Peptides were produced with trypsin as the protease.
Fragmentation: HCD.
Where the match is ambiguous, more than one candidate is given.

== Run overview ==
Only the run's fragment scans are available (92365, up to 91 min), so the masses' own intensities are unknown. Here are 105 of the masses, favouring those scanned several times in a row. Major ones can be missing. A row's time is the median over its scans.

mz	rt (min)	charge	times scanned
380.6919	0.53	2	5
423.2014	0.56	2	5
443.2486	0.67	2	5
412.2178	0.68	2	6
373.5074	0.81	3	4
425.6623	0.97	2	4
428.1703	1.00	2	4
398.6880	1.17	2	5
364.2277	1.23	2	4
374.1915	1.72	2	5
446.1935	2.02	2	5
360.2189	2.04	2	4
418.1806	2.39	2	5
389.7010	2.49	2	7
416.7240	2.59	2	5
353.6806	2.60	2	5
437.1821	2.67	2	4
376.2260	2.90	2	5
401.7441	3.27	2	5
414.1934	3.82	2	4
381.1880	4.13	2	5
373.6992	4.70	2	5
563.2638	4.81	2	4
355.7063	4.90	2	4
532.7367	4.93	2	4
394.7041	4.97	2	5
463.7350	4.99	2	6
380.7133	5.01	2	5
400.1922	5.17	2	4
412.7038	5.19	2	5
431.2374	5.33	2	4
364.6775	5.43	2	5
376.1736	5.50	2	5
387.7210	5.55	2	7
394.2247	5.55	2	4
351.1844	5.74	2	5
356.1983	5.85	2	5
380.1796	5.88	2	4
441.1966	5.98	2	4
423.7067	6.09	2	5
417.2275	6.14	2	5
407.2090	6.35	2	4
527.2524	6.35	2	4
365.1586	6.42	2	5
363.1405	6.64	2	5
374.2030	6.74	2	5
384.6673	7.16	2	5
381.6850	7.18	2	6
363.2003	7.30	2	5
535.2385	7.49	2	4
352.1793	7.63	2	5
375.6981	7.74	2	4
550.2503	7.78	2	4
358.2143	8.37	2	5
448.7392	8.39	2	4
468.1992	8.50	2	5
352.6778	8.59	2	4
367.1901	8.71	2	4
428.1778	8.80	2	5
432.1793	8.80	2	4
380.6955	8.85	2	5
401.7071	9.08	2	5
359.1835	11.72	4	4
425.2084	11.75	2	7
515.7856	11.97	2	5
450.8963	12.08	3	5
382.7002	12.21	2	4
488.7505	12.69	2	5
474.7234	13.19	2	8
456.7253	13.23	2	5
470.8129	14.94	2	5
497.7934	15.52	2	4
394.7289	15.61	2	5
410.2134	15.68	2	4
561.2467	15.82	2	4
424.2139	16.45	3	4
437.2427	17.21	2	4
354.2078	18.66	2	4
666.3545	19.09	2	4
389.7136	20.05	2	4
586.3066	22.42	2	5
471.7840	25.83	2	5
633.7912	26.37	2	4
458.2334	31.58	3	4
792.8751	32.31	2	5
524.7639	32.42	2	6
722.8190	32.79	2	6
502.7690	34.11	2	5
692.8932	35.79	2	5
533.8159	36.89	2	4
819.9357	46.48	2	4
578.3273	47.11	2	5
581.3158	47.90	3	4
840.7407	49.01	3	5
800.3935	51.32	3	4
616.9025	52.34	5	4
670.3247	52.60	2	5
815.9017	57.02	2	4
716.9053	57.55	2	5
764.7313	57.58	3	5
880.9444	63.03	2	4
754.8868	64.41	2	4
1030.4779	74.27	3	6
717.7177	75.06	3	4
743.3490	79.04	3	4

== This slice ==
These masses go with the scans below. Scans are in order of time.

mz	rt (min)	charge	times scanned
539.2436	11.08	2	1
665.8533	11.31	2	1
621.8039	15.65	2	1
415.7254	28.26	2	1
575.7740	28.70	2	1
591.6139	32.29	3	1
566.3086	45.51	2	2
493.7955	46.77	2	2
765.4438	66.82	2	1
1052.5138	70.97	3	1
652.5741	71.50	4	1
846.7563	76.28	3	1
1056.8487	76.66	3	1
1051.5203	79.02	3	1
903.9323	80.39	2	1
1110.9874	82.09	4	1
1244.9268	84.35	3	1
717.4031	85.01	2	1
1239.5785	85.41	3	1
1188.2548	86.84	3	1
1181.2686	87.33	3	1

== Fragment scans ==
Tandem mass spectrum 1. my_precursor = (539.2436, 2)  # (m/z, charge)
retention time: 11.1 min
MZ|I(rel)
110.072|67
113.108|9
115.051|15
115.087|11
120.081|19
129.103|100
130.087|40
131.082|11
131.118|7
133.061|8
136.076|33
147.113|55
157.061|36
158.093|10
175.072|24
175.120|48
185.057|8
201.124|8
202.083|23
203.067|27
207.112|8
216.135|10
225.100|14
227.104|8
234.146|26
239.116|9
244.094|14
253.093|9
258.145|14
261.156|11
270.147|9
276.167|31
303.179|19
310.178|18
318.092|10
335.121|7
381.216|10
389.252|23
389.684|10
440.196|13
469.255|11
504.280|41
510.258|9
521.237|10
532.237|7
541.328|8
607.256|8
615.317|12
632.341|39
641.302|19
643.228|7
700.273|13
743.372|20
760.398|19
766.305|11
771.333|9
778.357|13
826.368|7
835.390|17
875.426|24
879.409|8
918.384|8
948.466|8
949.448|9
Peptide: SDDQQDITR 99%
Annotated peaks: 175.120 -> y1; 504.280 -> y4; 632.341 -> y5; 276.167 -> y2; 203.067 -> b2; 875.426 -> y7; 175.072 -> a2; 389.252 -> y3; 743.372 -> y6-NH3; 760.398 -> y6; 615.317 -> y5-NH3; 318.092 -> b3; 158.093 -> y1-NH3; 185.057 -> b2-H2O

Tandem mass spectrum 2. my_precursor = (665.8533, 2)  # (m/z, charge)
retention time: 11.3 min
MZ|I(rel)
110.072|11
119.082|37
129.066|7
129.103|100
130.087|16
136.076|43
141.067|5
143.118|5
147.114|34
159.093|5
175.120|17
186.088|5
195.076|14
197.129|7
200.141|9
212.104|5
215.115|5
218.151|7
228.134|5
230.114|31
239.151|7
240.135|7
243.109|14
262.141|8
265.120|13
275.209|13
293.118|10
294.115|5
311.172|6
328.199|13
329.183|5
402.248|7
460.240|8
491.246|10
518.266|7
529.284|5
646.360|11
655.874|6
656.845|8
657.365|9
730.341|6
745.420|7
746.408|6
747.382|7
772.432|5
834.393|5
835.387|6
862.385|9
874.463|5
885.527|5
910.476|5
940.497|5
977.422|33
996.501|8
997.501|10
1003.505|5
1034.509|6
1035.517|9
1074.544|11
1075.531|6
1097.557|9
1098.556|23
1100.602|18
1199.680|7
Peptide: QKAEEVANSGGLK 99%
Annotated peaks: 129.103 -> y1-H2O; 147.114 -> y1; 130.087 -> y1-NH3; 328.199 -> b3; 1074.544 -> y11; 646.360 -> y7; 656.845 -> parent-H2O++; 239.151 -> b2-H2O; 240.135 -> b2-NH3; 745.420 -> y8; 311.172 -> b3-NH3; 874.463 -> y9; 1003.505 -> y10
Probably mixed in: GAGGIDDQQGSEAK, 2+, precursor 666.81. Ions: 129.066 -> b2; 186.088 -> b3; 218.151 -> y2; 243.109 -> b4; 491.246 -> y5; 862.385 -> y8; 977.422 -> y9

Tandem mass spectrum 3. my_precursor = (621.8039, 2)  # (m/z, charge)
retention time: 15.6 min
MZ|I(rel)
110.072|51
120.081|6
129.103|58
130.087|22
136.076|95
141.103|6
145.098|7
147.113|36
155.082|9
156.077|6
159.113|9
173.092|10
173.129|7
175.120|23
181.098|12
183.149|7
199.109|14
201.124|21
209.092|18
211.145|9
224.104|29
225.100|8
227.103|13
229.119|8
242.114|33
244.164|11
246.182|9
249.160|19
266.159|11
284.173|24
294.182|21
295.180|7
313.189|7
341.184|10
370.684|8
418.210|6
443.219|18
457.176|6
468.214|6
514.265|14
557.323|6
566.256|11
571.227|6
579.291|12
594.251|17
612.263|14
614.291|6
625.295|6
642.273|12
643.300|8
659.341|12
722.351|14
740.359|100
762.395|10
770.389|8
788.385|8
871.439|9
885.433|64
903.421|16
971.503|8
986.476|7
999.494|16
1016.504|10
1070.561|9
Peptide: EPLYPETEHK 99%
Annotated peaks: 740.359 -> y6; 136.076 -> Y immonium; 129.103 -> y1-H2O; 110.072 -> H immonium; 147.113 -> y1; 284.173 -> y2; 130.087 -> y1-NH3; 209.092 -> b2-H2O; 594.251 -> internal PETEH; 903.421 -> y7; 722.351 -> y6-H2O; 514.265 -> y4; 199.109 -> a2; 227.103 -> b2; 1016.504 -> y8; 211.145 -> internal PL; 370.684 -> y6++; 643.300 -> y5; 183.149 -> internal PL-CO; 625.295 -> y5-H2O

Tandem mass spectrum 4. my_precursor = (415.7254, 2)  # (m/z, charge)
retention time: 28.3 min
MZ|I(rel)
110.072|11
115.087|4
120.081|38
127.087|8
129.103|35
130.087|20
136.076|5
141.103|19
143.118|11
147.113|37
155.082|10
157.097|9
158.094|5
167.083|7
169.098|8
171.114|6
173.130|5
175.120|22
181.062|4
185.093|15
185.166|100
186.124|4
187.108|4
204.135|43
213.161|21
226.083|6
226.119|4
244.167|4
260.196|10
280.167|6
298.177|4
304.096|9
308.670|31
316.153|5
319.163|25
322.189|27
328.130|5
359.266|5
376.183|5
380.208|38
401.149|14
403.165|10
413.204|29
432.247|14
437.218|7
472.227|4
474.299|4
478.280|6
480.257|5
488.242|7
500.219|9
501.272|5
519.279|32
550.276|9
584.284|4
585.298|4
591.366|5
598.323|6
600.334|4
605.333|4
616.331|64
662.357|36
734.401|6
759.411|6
Peptide: APGMDVLK 99%
Annotated peaks: 380.208 -> y7++; 147.113 -> y1; 662.357 -> y6; 129.103 -> y1-H2O; 130.087 -> y1-NH3; 141.103 -> a2; 401.149 -> internal PGMD; 403.165 -> internal GMDV; 260.196 -> y2; 500.219 -> internal PGMDV; 304.096 -> internal GMD; 169.098 -> b2; 759.411 -> y7; 359.266 -> y3; 605.333 -> y5; 474.299 -> y4; 226.119 -> b3

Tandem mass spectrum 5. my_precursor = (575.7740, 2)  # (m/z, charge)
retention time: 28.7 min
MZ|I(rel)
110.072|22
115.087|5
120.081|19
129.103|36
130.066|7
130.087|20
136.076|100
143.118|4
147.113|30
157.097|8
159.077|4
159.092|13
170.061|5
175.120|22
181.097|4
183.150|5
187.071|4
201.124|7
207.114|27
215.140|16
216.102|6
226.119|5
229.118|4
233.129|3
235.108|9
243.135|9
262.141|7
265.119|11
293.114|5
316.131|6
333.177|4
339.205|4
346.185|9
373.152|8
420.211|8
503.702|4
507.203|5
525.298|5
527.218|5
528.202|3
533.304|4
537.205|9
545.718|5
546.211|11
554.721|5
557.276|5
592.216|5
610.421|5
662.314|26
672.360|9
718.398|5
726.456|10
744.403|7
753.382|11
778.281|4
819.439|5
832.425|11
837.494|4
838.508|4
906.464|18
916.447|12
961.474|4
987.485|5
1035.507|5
Peptide: YAYGYLSGEK 99%
Annotated peaks: 136.076 -> Y immonium; 129.103 -> y1-H2O; 147.113 -> y1; 207.114 -> a2; 130.087 -> y1-NH3; 916.447 -> y8; 753.382 -> y7; 235.108 -> b2; 420.211 -> y4; 987.485 -> y9; 333.177 -> y3

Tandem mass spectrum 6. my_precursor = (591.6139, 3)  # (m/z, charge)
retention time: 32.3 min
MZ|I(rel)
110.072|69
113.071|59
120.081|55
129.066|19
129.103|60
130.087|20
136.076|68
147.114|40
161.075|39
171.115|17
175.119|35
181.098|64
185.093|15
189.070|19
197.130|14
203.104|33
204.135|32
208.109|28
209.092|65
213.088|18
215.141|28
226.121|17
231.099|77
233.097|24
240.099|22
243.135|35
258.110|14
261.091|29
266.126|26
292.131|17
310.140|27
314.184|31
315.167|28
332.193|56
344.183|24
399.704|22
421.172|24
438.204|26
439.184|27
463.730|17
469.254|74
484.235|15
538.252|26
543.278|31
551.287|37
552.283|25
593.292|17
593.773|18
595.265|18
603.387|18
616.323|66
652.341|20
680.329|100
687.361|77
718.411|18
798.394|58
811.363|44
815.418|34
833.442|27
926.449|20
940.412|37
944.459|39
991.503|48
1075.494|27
Peptide: QPTELEMEQAFHQGK 99%
Annotated peaks: 680.329 -> b6-H2O; 231.099 -> internal TE; 687.361 -> y6; 469.254 -> y4; 110.072 -> H immonium; 616.323 -> y5; 209.092 -> b2-NH3; 129.103 -> y1-H2O; 798.394 -> y7-NH3; 332.193 -> y3; 120.081 -> F immonium; 811.363 -> b7-H2O; 147.114 -> y1; 944.459 -> y8; 551.287 -> b5-H2O; 940.412 -> b8-H2O; 243.135 -> internal EL; 815.418 -> y7; 203.104 -> internal TE-CO; 204.135 -> y2; 314.184 -> y3-H2O; 261.091 -> internal EM; 208.109 -> b2-H2O; 315.167 -> y3-NH3; 215.141 -> internal EL-CO; 439.184 -> b4-NH3; 310.140 -> b3-NH3; 1075.494 -> y9; 438.204 -> b4-H2O; 266.126 -> internal HQ; 538.252 -> y9++; 344.183 -> y6++; 233.097 -> internal EM-CO; 399.704 -> y7-NH3++; 240.099 -> internal EQ-H2O; 926.449 -> y8-H2O; 130.087 -> y1-NH3; 213.088 -> internal TE-H2O; 593.773 -> y10-H2O++; 226.121 -> b2; 463.730 -> y8-H2O++; 484.235 -> internal QAFH; 258.110 -> internal EQ
Probably mixed in: GMGTDDTTLIR, 2+, precursor 590.29. Ions: 175.119 -> y1; 189.070 -> b2; 603.387 -> y5; 718.411 -> y6; 833.442 -> y7; 991.503 -> y9

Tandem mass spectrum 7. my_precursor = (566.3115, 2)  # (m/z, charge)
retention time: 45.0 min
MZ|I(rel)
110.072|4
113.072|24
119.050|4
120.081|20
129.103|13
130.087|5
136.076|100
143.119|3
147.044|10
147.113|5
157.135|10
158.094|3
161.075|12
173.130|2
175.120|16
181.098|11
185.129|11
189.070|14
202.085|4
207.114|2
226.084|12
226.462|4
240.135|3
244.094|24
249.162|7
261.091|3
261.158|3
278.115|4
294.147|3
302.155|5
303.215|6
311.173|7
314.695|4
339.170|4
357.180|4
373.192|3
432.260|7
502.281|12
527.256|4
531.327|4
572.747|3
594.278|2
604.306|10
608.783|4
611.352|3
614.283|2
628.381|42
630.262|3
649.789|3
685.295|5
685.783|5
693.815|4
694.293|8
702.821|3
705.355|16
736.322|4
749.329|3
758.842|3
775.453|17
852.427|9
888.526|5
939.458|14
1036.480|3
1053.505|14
Peptide: ENIFPAAITR 99%
Annotated peaks: 628.381 -> y6; 244.094 -> b2; 120.081 -> F immonium; 775.453 -> y7; 175.120 -> y1; 226.084 -> b2-H2O; 888.526 -> y8; 314.695 -> y6++; 357.180 -> b3; 339.170 -> b3-H2O; 531.327 -> y5; 611.352 -> y6-NH3; 158.094 -> y1-NH3; 240.135 -> internal PAA

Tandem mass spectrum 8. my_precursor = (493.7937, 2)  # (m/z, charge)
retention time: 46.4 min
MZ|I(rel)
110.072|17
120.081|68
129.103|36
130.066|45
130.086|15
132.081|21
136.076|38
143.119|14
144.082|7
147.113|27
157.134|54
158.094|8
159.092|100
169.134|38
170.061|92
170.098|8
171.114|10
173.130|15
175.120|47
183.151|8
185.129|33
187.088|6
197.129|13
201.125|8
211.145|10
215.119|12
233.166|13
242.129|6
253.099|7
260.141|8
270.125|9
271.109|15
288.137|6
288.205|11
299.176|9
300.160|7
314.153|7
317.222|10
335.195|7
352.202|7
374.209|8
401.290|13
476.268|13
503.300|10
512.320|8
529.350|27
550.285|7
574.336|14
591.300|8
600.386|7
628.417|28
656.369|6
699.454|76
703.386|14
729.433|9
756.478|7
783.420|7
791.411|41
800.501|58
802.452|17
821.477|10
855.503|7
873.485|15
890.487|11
Peptide: WTAVQLLR 99%
Annotated peaks: 159.092 -> W immonium; 699.454 -> y6; 800.501 -> y7; 175.120 -> y1; 628.417 -> y5; 529.350 -> y4; 401.290 -> y3; 288.205 -> y2; 270.125 -> b2-H2O; 299.176 -> internal AVQ; 260.141 -> a2; 512.320 -> y4-NH3; 158.094 -> y1-NH3; 288.137 -> b2
Probably mixed in: LAVEAWGLK, 2+, precursor 493.79. Ions: 147.113 -> y1; 185.129 -> b2; 317.222 -> y3; 503.300 -> y4; 574.336 -> y5; 703.386 -> y6; 802.452 -> y7; 873.485 -> y8

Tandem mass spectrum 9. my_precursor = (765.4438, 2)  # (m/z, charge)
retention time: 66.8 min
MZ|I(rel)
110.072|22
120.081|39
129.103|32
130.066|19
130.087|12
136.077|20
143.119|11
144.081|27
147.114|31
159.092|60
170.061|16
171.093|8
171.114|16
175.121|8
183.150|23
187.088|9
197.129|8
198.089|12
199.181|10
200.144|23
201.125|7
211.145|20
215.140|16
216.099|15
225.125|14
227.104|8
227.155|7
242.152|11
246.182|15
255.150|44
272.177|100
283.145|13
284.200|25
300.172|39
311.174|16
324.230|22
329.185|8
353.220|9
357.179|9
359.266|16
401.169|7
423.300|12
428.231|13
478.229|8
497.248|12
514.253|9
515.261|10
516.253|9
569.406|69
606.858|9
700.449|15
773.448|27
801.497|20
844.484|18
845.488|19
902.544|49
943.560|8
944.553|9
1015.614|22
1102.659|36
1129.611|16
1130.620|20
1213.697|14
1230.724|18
Peptide: WLQSITTMPILVK 99%
Annotated peaks: 272.177 -> a2; 569.406 -> y5; 159.092 -> W immonium; 902.544 -> y8; 300.172 -> b2; 1102.659 -> y10; 129.103 -> y1-H2O; 147.114 -> y1; 183.150 -> internal PI-CO; 324.230 -> internal PIL; 211.145 -> internal PI; 801.497 -> y7; 1230.724 -> y11; 215.140 -> internal IT; 311.174 -> internal LQS-H2O; 359.266 -> y3; 246.182 -> y2; 216.099 -> internal QS; 700.449 -> y6; 1213.697 -> y11-NH3; 428.231 -> b3; 198.089 -> internal QS-H2O; 423.300 -> internal PILV; 130.087 -> y1-NH3; 497.248 -> b4-H2O; 242.152 -> internal LQ; 515.261 -> b4; 606.858 -> y11-H2O++; 329.185 -> internal LQS; 197.129 -> internal IT-H2O; 201.125 -> internal SI

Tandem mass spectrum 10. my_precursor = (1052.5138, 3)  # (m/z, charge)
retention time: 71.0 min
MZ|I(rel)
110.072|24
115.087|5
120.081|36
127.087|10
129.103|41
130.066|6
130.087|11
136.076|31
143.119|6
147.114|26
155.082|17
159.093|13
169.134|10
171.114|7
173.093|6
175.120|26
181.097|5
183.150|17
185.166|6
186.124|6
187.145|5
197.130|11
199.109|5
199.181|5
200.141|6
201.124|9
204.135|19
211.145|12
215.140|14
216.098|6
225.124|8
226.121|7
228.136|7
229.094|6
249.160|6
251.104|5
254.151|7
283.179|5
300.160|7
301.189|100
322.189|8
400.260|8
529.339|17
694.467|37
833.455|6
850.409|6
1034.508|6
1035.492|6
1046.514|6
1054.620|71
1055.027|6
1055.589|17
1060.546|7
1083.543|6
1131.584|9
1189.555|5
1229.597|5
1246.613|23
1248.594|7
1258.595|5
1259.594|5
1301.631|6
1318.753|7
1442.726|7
Peptide: GPLENLADHIADPVNNN(+0.98)TWAFTTNFVPGK selected as M+2 30%; else GPLENLADHIADPVNN(+0.98)NTWAFTTNFVPGK selected as M+2 20%; else GPLENLADHIADPVNNNTWAFTTN(+0.98)FVPGK selected as M+2 20%; else GPLENLADHIADPVN(+0.98)NNTWAFTTNFVPGK selected as M+2 15%
Annotated peaks (top candidate): 301.189 -> y3; 129.103 -> y1-H2O; 120.081 -> F immonium; 147.114 -> y1; 110.072 -> H immonium; 1246.613 -> b12; 204.135 -> y2; 155.082 -> b2; 159.093 -> W immonium; 130.087 -> y1-NH3; 127.087 -> a2; 1131.584 -> b11; 322.189 -> internal HIA; 400.260 -> y4; 254.151 -> internal VPG; 1060.546 -> b10; 1442.726 -> b14; 186.124 -> y2-H2O; 283.179 -> y3-H2O; 1229.597 -> b12-NH3

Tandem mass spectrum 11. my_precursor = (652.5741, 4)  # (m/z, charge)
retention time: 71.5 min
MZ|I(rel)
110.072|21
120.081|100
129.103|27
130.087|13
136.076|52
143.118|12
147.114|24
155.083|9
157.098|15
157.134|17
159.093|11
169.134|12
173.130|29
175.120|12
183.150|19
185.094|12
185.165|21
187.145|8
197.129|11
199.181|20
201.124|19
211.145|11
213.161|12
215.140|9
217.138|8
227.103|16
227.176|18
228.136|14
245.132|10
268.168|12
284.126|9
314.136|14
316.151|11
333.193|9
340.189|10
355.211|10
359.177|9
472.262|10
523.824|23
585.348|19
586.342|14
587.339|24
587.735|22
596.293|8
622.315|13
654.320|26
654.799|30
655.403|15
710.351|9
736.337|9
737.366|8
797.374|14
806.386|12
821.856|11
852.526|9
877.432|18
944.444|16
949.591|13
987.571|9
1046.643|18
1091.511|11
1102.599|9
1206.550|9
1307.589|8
Peptide: VQMLLPVAIGDYTDFFASM(+15.99)HHAK 45%; else VQMLLPVAIGDYTDFFSSMHHAK 45%
More than one sequence is compatible with the scan.
Annotated peaks (top candidate): 120.081 -> F immonium; 136.076 -> Y immonium; 129.103 -> y1-H2O; 147.114 -> y1; 110.072 -> H immonium; 585.348 -> b5; 201.124 -> y2-NH3; 944.444 -> y8; 228.136 -> b2; 797.374 -> y7; 130.087 -> y1-NH3; 268.168 -> internal PVA; 1091.511 -> y9; 821.856 -> y14++; 472.262 -> b4; 355.211 -> y3; 1206.550 -> y10; 359.177 -> b3; 1307.589 -> y11

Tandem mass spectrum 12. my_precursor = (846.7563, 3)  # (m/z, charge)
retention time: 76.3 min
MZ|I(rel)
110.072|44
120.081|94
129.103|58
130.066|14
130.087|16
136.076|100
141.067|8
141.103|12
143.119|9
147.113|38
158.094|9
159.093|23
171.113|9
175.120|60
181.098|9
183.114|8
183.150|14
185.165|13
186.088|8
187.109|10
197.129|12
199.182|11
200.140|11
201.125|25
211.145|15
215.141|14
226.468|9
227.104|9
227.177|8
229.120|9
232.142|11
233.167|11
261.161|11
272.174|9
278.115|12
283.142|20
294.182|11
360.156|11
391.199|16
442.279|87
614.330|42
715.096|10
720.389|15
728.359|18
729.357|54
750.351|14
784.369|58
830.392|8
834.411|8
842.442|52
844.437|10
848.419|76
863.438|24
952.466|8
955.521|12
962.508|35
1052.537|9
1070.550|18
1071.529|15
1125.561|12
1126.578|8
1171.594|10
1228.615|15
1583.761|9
Peptide: KFDPDFIVYNAGTDILDGDPLGR 99%
Annotated peaks: 136.076 -> Y immonium; 120.081 -> F immonium; 442.279 -> y4; 175.120 -> y1; 729.357 -> y7; 842.442 -> y8; 614.330 -> y6; 962.508 -> b8; 201.125 -> internal DI-CO; 863.438 -> b7; 1070.550 -> y10; 391.199 -> b3; 1228.615 -> y12; 211.145 -> internal PL; 183.150 -> internal PL-CO; 750.351 -> b6; 1125.561 -> b9; 278.115 -> internal YN; 955.521 -> y9; 233.167 -> internal FI-CO; 199.182 -> internal IL-CO; 360.156 -> internal FDP; 261.161 -> internal FI; 232.142 -> y2; 1171.594 -> y11; 158.094 -> y1-NH3; 143.119 -> internal LG-CO; 1583.761 -> b14; 171.113 -> internal LG; 229.120 -> internal DI; 1052.537 -> y10-H2O; 227.177 -> internal IL; 186.088 -> internal NA

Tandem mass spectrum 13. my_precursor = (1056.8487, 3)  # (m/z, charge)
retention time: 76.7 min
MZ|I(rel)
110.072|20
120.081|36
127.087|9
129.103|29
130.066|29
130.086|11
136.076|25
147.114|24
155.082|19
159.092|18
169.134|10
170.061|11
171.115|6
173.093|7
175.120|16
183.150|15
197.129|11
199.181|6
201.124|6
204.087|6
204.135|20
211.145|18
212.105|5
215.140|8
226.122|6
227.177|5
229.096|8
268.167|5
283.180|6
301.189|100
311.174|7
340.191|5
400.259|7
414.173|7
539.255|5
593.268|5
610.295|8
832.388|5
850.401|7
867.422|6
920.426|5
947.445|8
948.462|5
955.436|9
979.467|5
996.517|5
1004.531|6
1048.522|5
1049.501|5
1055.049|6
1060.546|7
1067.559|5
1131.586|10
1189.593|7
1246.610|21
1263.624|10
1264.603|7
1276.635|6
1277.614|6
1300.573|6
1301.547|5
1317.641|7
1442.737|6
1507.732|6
Peptide: unknown

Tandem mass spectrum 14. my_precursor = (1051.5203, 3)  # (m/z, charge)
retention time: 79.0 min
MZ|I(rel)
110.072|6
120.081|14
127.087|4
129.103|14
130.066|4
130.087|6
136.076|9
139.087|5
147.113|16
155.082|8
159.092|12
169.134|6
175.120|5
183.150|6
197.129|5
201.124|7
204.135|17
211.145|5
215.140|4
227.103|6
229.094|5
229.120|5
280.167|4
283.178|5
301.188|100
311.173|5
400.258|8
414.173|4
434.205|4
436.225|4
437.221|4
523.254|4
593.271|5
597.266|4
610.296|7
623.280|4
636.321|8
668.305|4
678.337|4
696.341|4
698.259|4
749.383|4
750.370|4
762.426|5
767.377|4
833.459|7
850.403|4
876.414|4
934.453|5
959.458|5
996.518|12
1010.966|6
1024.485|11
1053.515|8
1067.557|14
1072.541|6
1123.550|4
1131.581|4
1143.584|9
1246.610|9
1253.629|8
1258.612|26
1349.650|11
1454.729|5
Peptide: GPLENLADHIADPVNNNTWAFTTNFVPGK 90%
Annotated peaks: 301.188 -> y3; 204.135 -> y2; 147.113 -> y1; 120.081 -> F immonium; 129.103 -> y1-H2O; 159.092 -> W immonium; 1246.610 -> b12; 400.258 -> y4; 155.082 -> b2; 110.072 -> H immonium; 130.087 -> y1-NH3; 169.134 -> internal PV-CO; 183.150 -> internal PL-CO; 934.453 -> b18-H2O++; 229.094 -> internal NN; 197.129 -> internal PV; 211.145 -> internal PL; 283.178 -> y3-H2O; 311.173 -> internal PVN; 127.087 -> a2; 1131.581 -> b11

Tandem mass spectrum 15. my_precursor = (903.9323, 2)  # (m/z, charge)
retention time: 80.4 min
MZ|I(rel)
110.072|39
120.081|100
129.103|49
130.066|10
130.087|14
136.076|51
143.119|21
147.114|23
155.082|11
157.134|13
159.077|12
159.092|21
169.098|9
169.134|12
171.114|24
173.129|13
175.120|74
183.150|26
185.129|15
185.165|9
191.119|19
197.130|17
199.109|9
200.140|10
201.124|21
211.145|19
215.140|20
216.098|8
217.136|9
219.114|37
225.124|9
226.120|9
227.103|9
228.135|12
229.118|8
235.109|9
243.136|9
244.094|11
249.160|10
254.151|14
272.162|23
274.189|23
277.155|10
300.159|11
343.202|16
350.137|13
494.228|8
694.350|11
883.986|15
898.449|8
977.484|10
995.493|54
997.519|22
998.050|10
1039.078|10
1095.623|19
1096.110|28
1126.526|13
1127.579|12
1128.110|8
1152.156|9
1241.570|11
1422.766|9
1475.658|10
Peptide: FALSFDMPGFSLESMK 90%
Annotated peaks: 120.081 -> F immonium; 995.493 -> y9; 129.103 -> y1-H2O; 219.114 -> b2; 147.114 -> y1; 272.162 -> internal ALS; 191.119 -> a2; 130.087 -> y1-NH3; 254.151 -> internal ALS-H2O; 350.137 -> internal SFD; 1126.526 -> y10; 694.350 -> y6; 1241.570 -> y11; 977.484 -> y9-H2O; 1475.658 -> y13; 898.449 -> y8; 494.228 -> y4

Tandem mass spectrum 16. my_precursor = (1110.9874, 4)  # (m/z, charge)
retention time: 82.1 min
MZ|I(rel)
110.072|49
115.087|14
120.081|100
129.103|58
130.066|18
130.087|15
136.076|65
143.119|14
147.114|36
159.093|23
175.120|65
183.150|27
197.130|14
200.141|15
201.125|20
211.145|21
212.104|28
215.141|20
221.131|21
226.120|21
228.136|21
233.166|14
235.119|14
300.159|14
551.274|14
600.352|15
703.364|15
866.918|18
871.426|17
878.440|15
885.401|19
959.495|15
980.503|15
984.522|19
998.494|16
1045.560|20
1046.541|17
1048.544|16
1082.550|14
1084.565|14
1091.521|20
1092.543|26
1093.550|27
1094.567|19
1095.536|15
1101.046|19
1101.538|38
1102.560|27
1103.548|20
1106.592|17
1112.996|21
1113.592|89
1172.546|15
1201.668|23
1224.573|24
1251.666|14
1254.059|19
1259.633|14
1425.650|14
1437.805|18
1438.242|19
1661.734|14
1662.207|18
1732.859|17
Peptide: no reliable match

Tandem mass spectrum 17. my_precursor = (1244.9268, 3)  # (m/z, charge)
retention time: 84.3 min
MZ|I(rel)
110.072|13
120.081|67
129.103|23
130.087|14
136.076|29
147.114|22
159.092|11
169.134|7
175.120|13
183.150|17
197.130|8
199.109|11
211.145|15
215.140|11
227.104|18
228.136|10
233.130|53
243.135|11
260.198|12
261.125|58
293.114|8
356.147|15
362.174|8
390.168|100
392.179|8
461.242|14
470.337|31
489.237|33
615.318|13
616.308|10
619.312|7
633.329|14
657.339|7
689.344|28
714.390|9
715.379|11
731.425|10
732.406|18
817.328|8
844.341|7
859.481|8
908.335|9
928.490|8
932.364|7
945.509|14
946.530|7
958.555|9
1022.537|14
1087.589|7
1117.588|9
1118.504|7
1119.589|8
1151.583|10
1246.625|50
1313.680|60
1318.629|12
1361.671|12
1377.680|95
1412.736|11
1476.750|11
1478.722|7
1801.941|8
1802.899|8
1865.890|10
Peptide: ELLNYVGGVEEDMVDGFPYEVPEEYQNM(+15.99)PLLK 90%
Annotated peaks: 390.168 -> internal PYE; 1377.680 -> y11; 120.081 -> F immonium; 1313.680 -> y11-CH4SO; 261.125 -> internal PY; 233.130 -> internal PY-CO; 489.237 -> internal PYEV; 470.337 -> y4; 136.076 -> Y immonium; 689.344 -> y11++; 129.103 -> y1-H2O; 147.114 -> y1; 227.104 -> internal PE; 183.150 -> internal PL-CO; 356.147 -> internal PEE; 211.145 -> internal PL; 945.509 -> b9; 633.329 -> b5; 1022.537 -> y8; 130.087 -> y1-NH3; 615.318 -> b5-H2O; 1318.629 -> b12; 260.198 -> y2; 199.109 -> internal PE-CO; 1476.750 -> y12; 215.140 -> a2; 243.135 -> b2; 1151.583 -> y9; 228.136 -> internal LN; 714.390 -> b6-H2O; 928.490 -> b9-NH3; 859.481 -> y7; 293.114 -> internal YE; 197.130 -> internal VP; 1087.589 -> y9-CH4SO; 169.134 -> internal VP-CO

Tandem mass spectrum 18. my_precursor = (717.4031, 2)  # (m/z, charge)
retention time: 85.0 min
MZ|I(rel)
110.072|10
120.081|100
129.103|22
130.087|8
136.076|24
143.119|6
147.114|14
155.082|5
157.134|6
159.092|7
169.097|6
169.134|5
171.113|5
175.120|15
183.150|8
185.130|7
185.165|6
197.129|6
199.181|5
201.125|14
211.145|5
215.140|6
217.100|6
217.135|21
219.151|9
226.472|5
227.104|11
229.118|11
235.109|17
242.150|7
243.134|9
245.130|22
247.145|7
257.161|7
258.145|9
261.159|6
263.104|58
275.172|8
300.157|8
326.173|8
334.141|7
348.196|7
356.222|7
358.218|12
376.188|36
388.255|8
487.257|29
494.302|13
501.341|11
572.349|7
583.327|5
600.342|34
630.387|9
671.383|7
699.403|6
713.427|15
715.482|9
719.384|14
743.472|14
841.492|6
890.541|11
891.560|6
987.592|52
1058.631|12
Peptide: FDIAPFLELIQK 99%
Annotated peaks: 120.081 -> F immonium; 263.104 -> b2; 987.592 -> y8; 376.188 -> b3; 600.342 -> internal PFLEL; 487.257 -> internal PFLE; 245.130 -> internal PF; 129.103 -> y1-H2O; 217.135 -> internal PF-CO; 235.109 -> a2; 713.427 -> internal PFLELI; 743.472 -> y6; 147.114 -> y1; 201.125 -> internal DI-CO; 494.302 -> y8++; 1058.631 -> y9; 229.118 -> internal DI; 890.541 -> y7; 501.341 -> y4; 243.134 -> internal LE; 630.387 -> y5; 258.145 -> y2-NH3; 130.087 -> y1-NH3; 388.255 -> y3; 300.157 -> internal DIA; 275.172 -> y2; 348.196 -> a3; 242.150 -> internal IQ; 257.161 -> y2-H2O; 356.222 -> internal LEL; 185.130 -> internal IA; 215.140 -> internal LE-CO; 157.134 -> internal IA-CO; 261.159 -> internal FL; 169.097 -> internal AP

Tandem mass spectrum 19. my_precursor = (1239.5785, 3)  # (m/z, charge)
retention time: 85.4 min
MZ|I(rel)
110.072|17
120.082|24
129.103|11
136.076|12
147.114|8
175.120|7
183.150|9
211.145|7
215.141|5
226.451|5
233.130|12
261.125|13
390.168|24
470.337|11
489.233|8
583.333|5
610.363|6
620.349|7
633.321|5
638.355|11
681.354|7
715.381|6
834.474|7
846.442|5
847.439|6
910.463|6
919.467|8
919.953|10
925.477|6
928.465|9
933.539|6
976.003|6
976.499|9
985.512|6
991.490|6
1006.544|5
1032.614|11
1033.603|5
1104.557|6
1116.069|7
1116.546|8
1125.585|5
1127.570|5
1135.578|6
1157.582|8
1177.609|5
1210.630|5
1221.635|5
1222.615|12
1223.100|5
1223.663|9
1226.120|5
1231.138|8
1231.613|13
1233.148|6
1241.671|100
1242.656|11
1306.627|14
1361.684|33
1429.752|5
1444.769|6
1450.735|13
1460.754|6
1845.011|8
Compared with scan 17, the neutral mass is about 16.04 Da lighter. The peaks in common include scan 17's b5, y1 and y4.
Peptide: ELLNYVGGVEEDMVDGFPYEVPEEYQNMPLLK 90%
Annotated peaks: 1361.684 -> y11; 120.082 -> F immonium; 390.168 -> internal PYE; 136.076 -> Y immonium; 129.103 -> y1-H2O; 470.337 -> y4; 489.233 -> internal PYEV; 147.114 -> y1; 681.354 -> y11++; 1135.578 -> y9; 1460.754 -> y12; 1006.544 -> y8; 633.321 -> b5; 846.442 -> b8; 215.141 -> a2

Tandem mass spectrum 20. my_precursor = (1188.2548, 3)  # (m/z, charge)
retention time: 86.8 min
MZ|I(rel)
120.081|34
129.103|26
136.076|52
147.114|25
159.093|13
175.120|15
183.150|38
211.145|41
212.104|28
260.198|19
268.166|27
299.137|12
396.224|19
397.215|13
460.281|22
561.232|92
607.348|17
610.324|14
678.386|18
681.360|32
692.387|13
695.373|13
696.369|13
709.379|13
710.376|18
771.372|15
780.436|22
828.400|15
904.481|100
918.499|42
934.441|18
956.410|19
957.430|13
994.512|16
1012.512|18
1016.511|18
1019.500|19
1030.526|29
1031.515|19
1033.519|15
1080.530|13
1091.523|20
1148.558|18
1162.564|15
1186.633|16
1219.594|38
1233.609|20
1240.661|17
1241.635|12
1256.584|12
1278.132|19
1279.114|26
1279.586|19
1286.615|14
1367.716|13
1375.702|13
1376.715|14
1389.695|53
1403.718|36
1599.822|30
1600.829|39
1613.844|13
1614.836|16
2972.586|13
Peptide: VAGGPLGEIVDPLYPGGSFDPLGLAEDPEAFAELK, carrying a sodium ion in place of a proton (+21.982 Da) at an undetermined site 40%
Annotated peaks: 904.481 -> y8; 561.232 -> internal PGGSFD; 1389.695 -> y13; 136.076 -> Y immonium; 211.145 -> internal PL; 1600.829 -> y15 M+1; 183.150 -> internal PL-CO; 1219.594 -> y11; 1403.718 -> b14; 120.081 -> F immonium; 681.360 -> b8; 1599.822 -> y15; 1030.526 -> b11; 212.104 -> internal GGP; 268.166 -> internal GPL; 129.103 -> y1-H2O; 147.114 -> y1; 460.281 -> y4; 260.198 -> y2; 1019.500 -> y9; 1012.512 -> b11-H2O; 678.386 -> y6; 1148.558 -> y10; 1240.661 -> b13; 607.348 -> y5; 1614.836 -> b17; 1080.530 -> y21++; 299.137 -> internal PGGS

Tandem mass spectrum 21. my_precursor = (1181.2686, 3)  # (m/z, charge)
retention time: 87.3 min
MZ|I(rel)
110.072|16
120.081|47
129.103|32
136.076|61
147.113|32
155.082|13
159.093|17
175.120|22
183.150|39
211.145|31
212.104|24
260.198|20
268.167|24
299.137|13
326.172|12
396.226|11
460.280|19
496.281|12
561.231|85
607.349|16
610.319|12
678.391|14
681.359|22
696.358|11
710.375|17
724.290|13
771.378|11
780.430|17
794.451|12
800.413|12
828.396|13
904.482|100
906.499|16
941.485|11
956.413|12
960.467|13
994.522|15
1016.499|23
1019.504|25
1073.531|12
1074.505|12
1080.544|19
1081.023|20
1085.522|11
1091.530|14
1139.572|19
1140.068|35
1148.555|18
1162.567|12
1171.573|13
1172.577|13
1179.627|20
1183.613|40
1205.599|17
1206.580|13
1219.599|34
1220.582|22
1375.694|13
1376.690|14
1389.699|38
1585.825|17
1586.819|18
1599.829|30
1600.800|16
Peptide: VAGGPLGEIVDPLYPGGSFDPLGLAEDPEAFAELK selected as M+1 60%; else IAGGPLGEVVDPLYPGGSFDPLGLAEDPEAFAELK selected as M+1 30%
More than one sequence is compatible with the scan.
Annotated peaks (top candidate): 904.482 -> y8; 561.231 -> internal PGGSFD; 136.076 -> Y immonium; 120.081 -> F immonium; 1389.699 -> y13; 1219.599 -> y11; 129.103 -> y1-H2O; 147.113 -> y1; 1599.829 -> y15; 1019.504 -> y9; 268.167 -> internal GPL; 212.104 -> internal GGP; 681.359 -> b8; 260.198 -> y2; 460.280 -> y4; 1080.544 -> y21++; 1148.555 -> y10; 607.349 -> y5; 678.391 -> y6; 299.137 -> internal PGGS; 326.172 -> internal DPL; 800.413 -> y15++; 794.451 -> b9

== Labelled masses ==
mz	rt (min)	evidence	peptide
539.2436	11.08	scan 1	SDDQQDITR
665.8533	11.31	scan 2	QKAEEVANSGGLK
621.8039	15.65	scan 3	EPLYPETEHK
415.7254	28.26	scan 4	APGMDVLK
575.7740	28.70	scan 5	YAYGYLSGEK
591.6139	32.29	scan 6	QPTELEMEQAFHQGK
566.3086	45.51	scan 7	ENIFPAAITR
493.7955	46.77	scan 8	WTAVQLLR
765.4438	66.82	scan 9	WLQSITTMPILVK
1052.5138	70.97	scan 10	GPLENLADHIADPVNNN(+0.98)TWAFTTNFVPGK selected as M+2 (uncertain)
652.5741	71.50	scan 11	VQMLLPVAIGDYTDFFASM(+15.99)HHAK (only a guess)
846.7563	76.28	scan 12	KFDPDFIVYNAGTDILDGDPLGR
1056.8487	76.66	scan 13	not assigned
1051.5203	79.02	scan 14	GPLENLADHIADPVNNNTWAFTTNFVPGK
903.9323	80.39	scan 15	FALSFDMPGFSLESMK
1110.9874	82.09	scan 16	not assigned
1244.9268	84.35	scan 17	ELLNYVGGVEEDMVDGFPYEVPEEYQNM(+15.99)PLLK
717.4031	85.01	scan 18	FDIAPFLELIQK
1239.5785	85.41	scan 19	ELLNYVGGVEEDMVDGFPYEVPEEYQNMPLLK
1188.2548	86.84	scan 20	VAGGPLGEIVDPLYPGGSFDPLGLAEDPEAFAELK + a sodium ion in place of a proton (+21.982 Da) (site open) (only a guess)
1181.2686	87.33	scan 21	VAGGPLGEIVDPLYPGGSFDPLGLAEDPEAFAELK selected as M+1 (uncertain)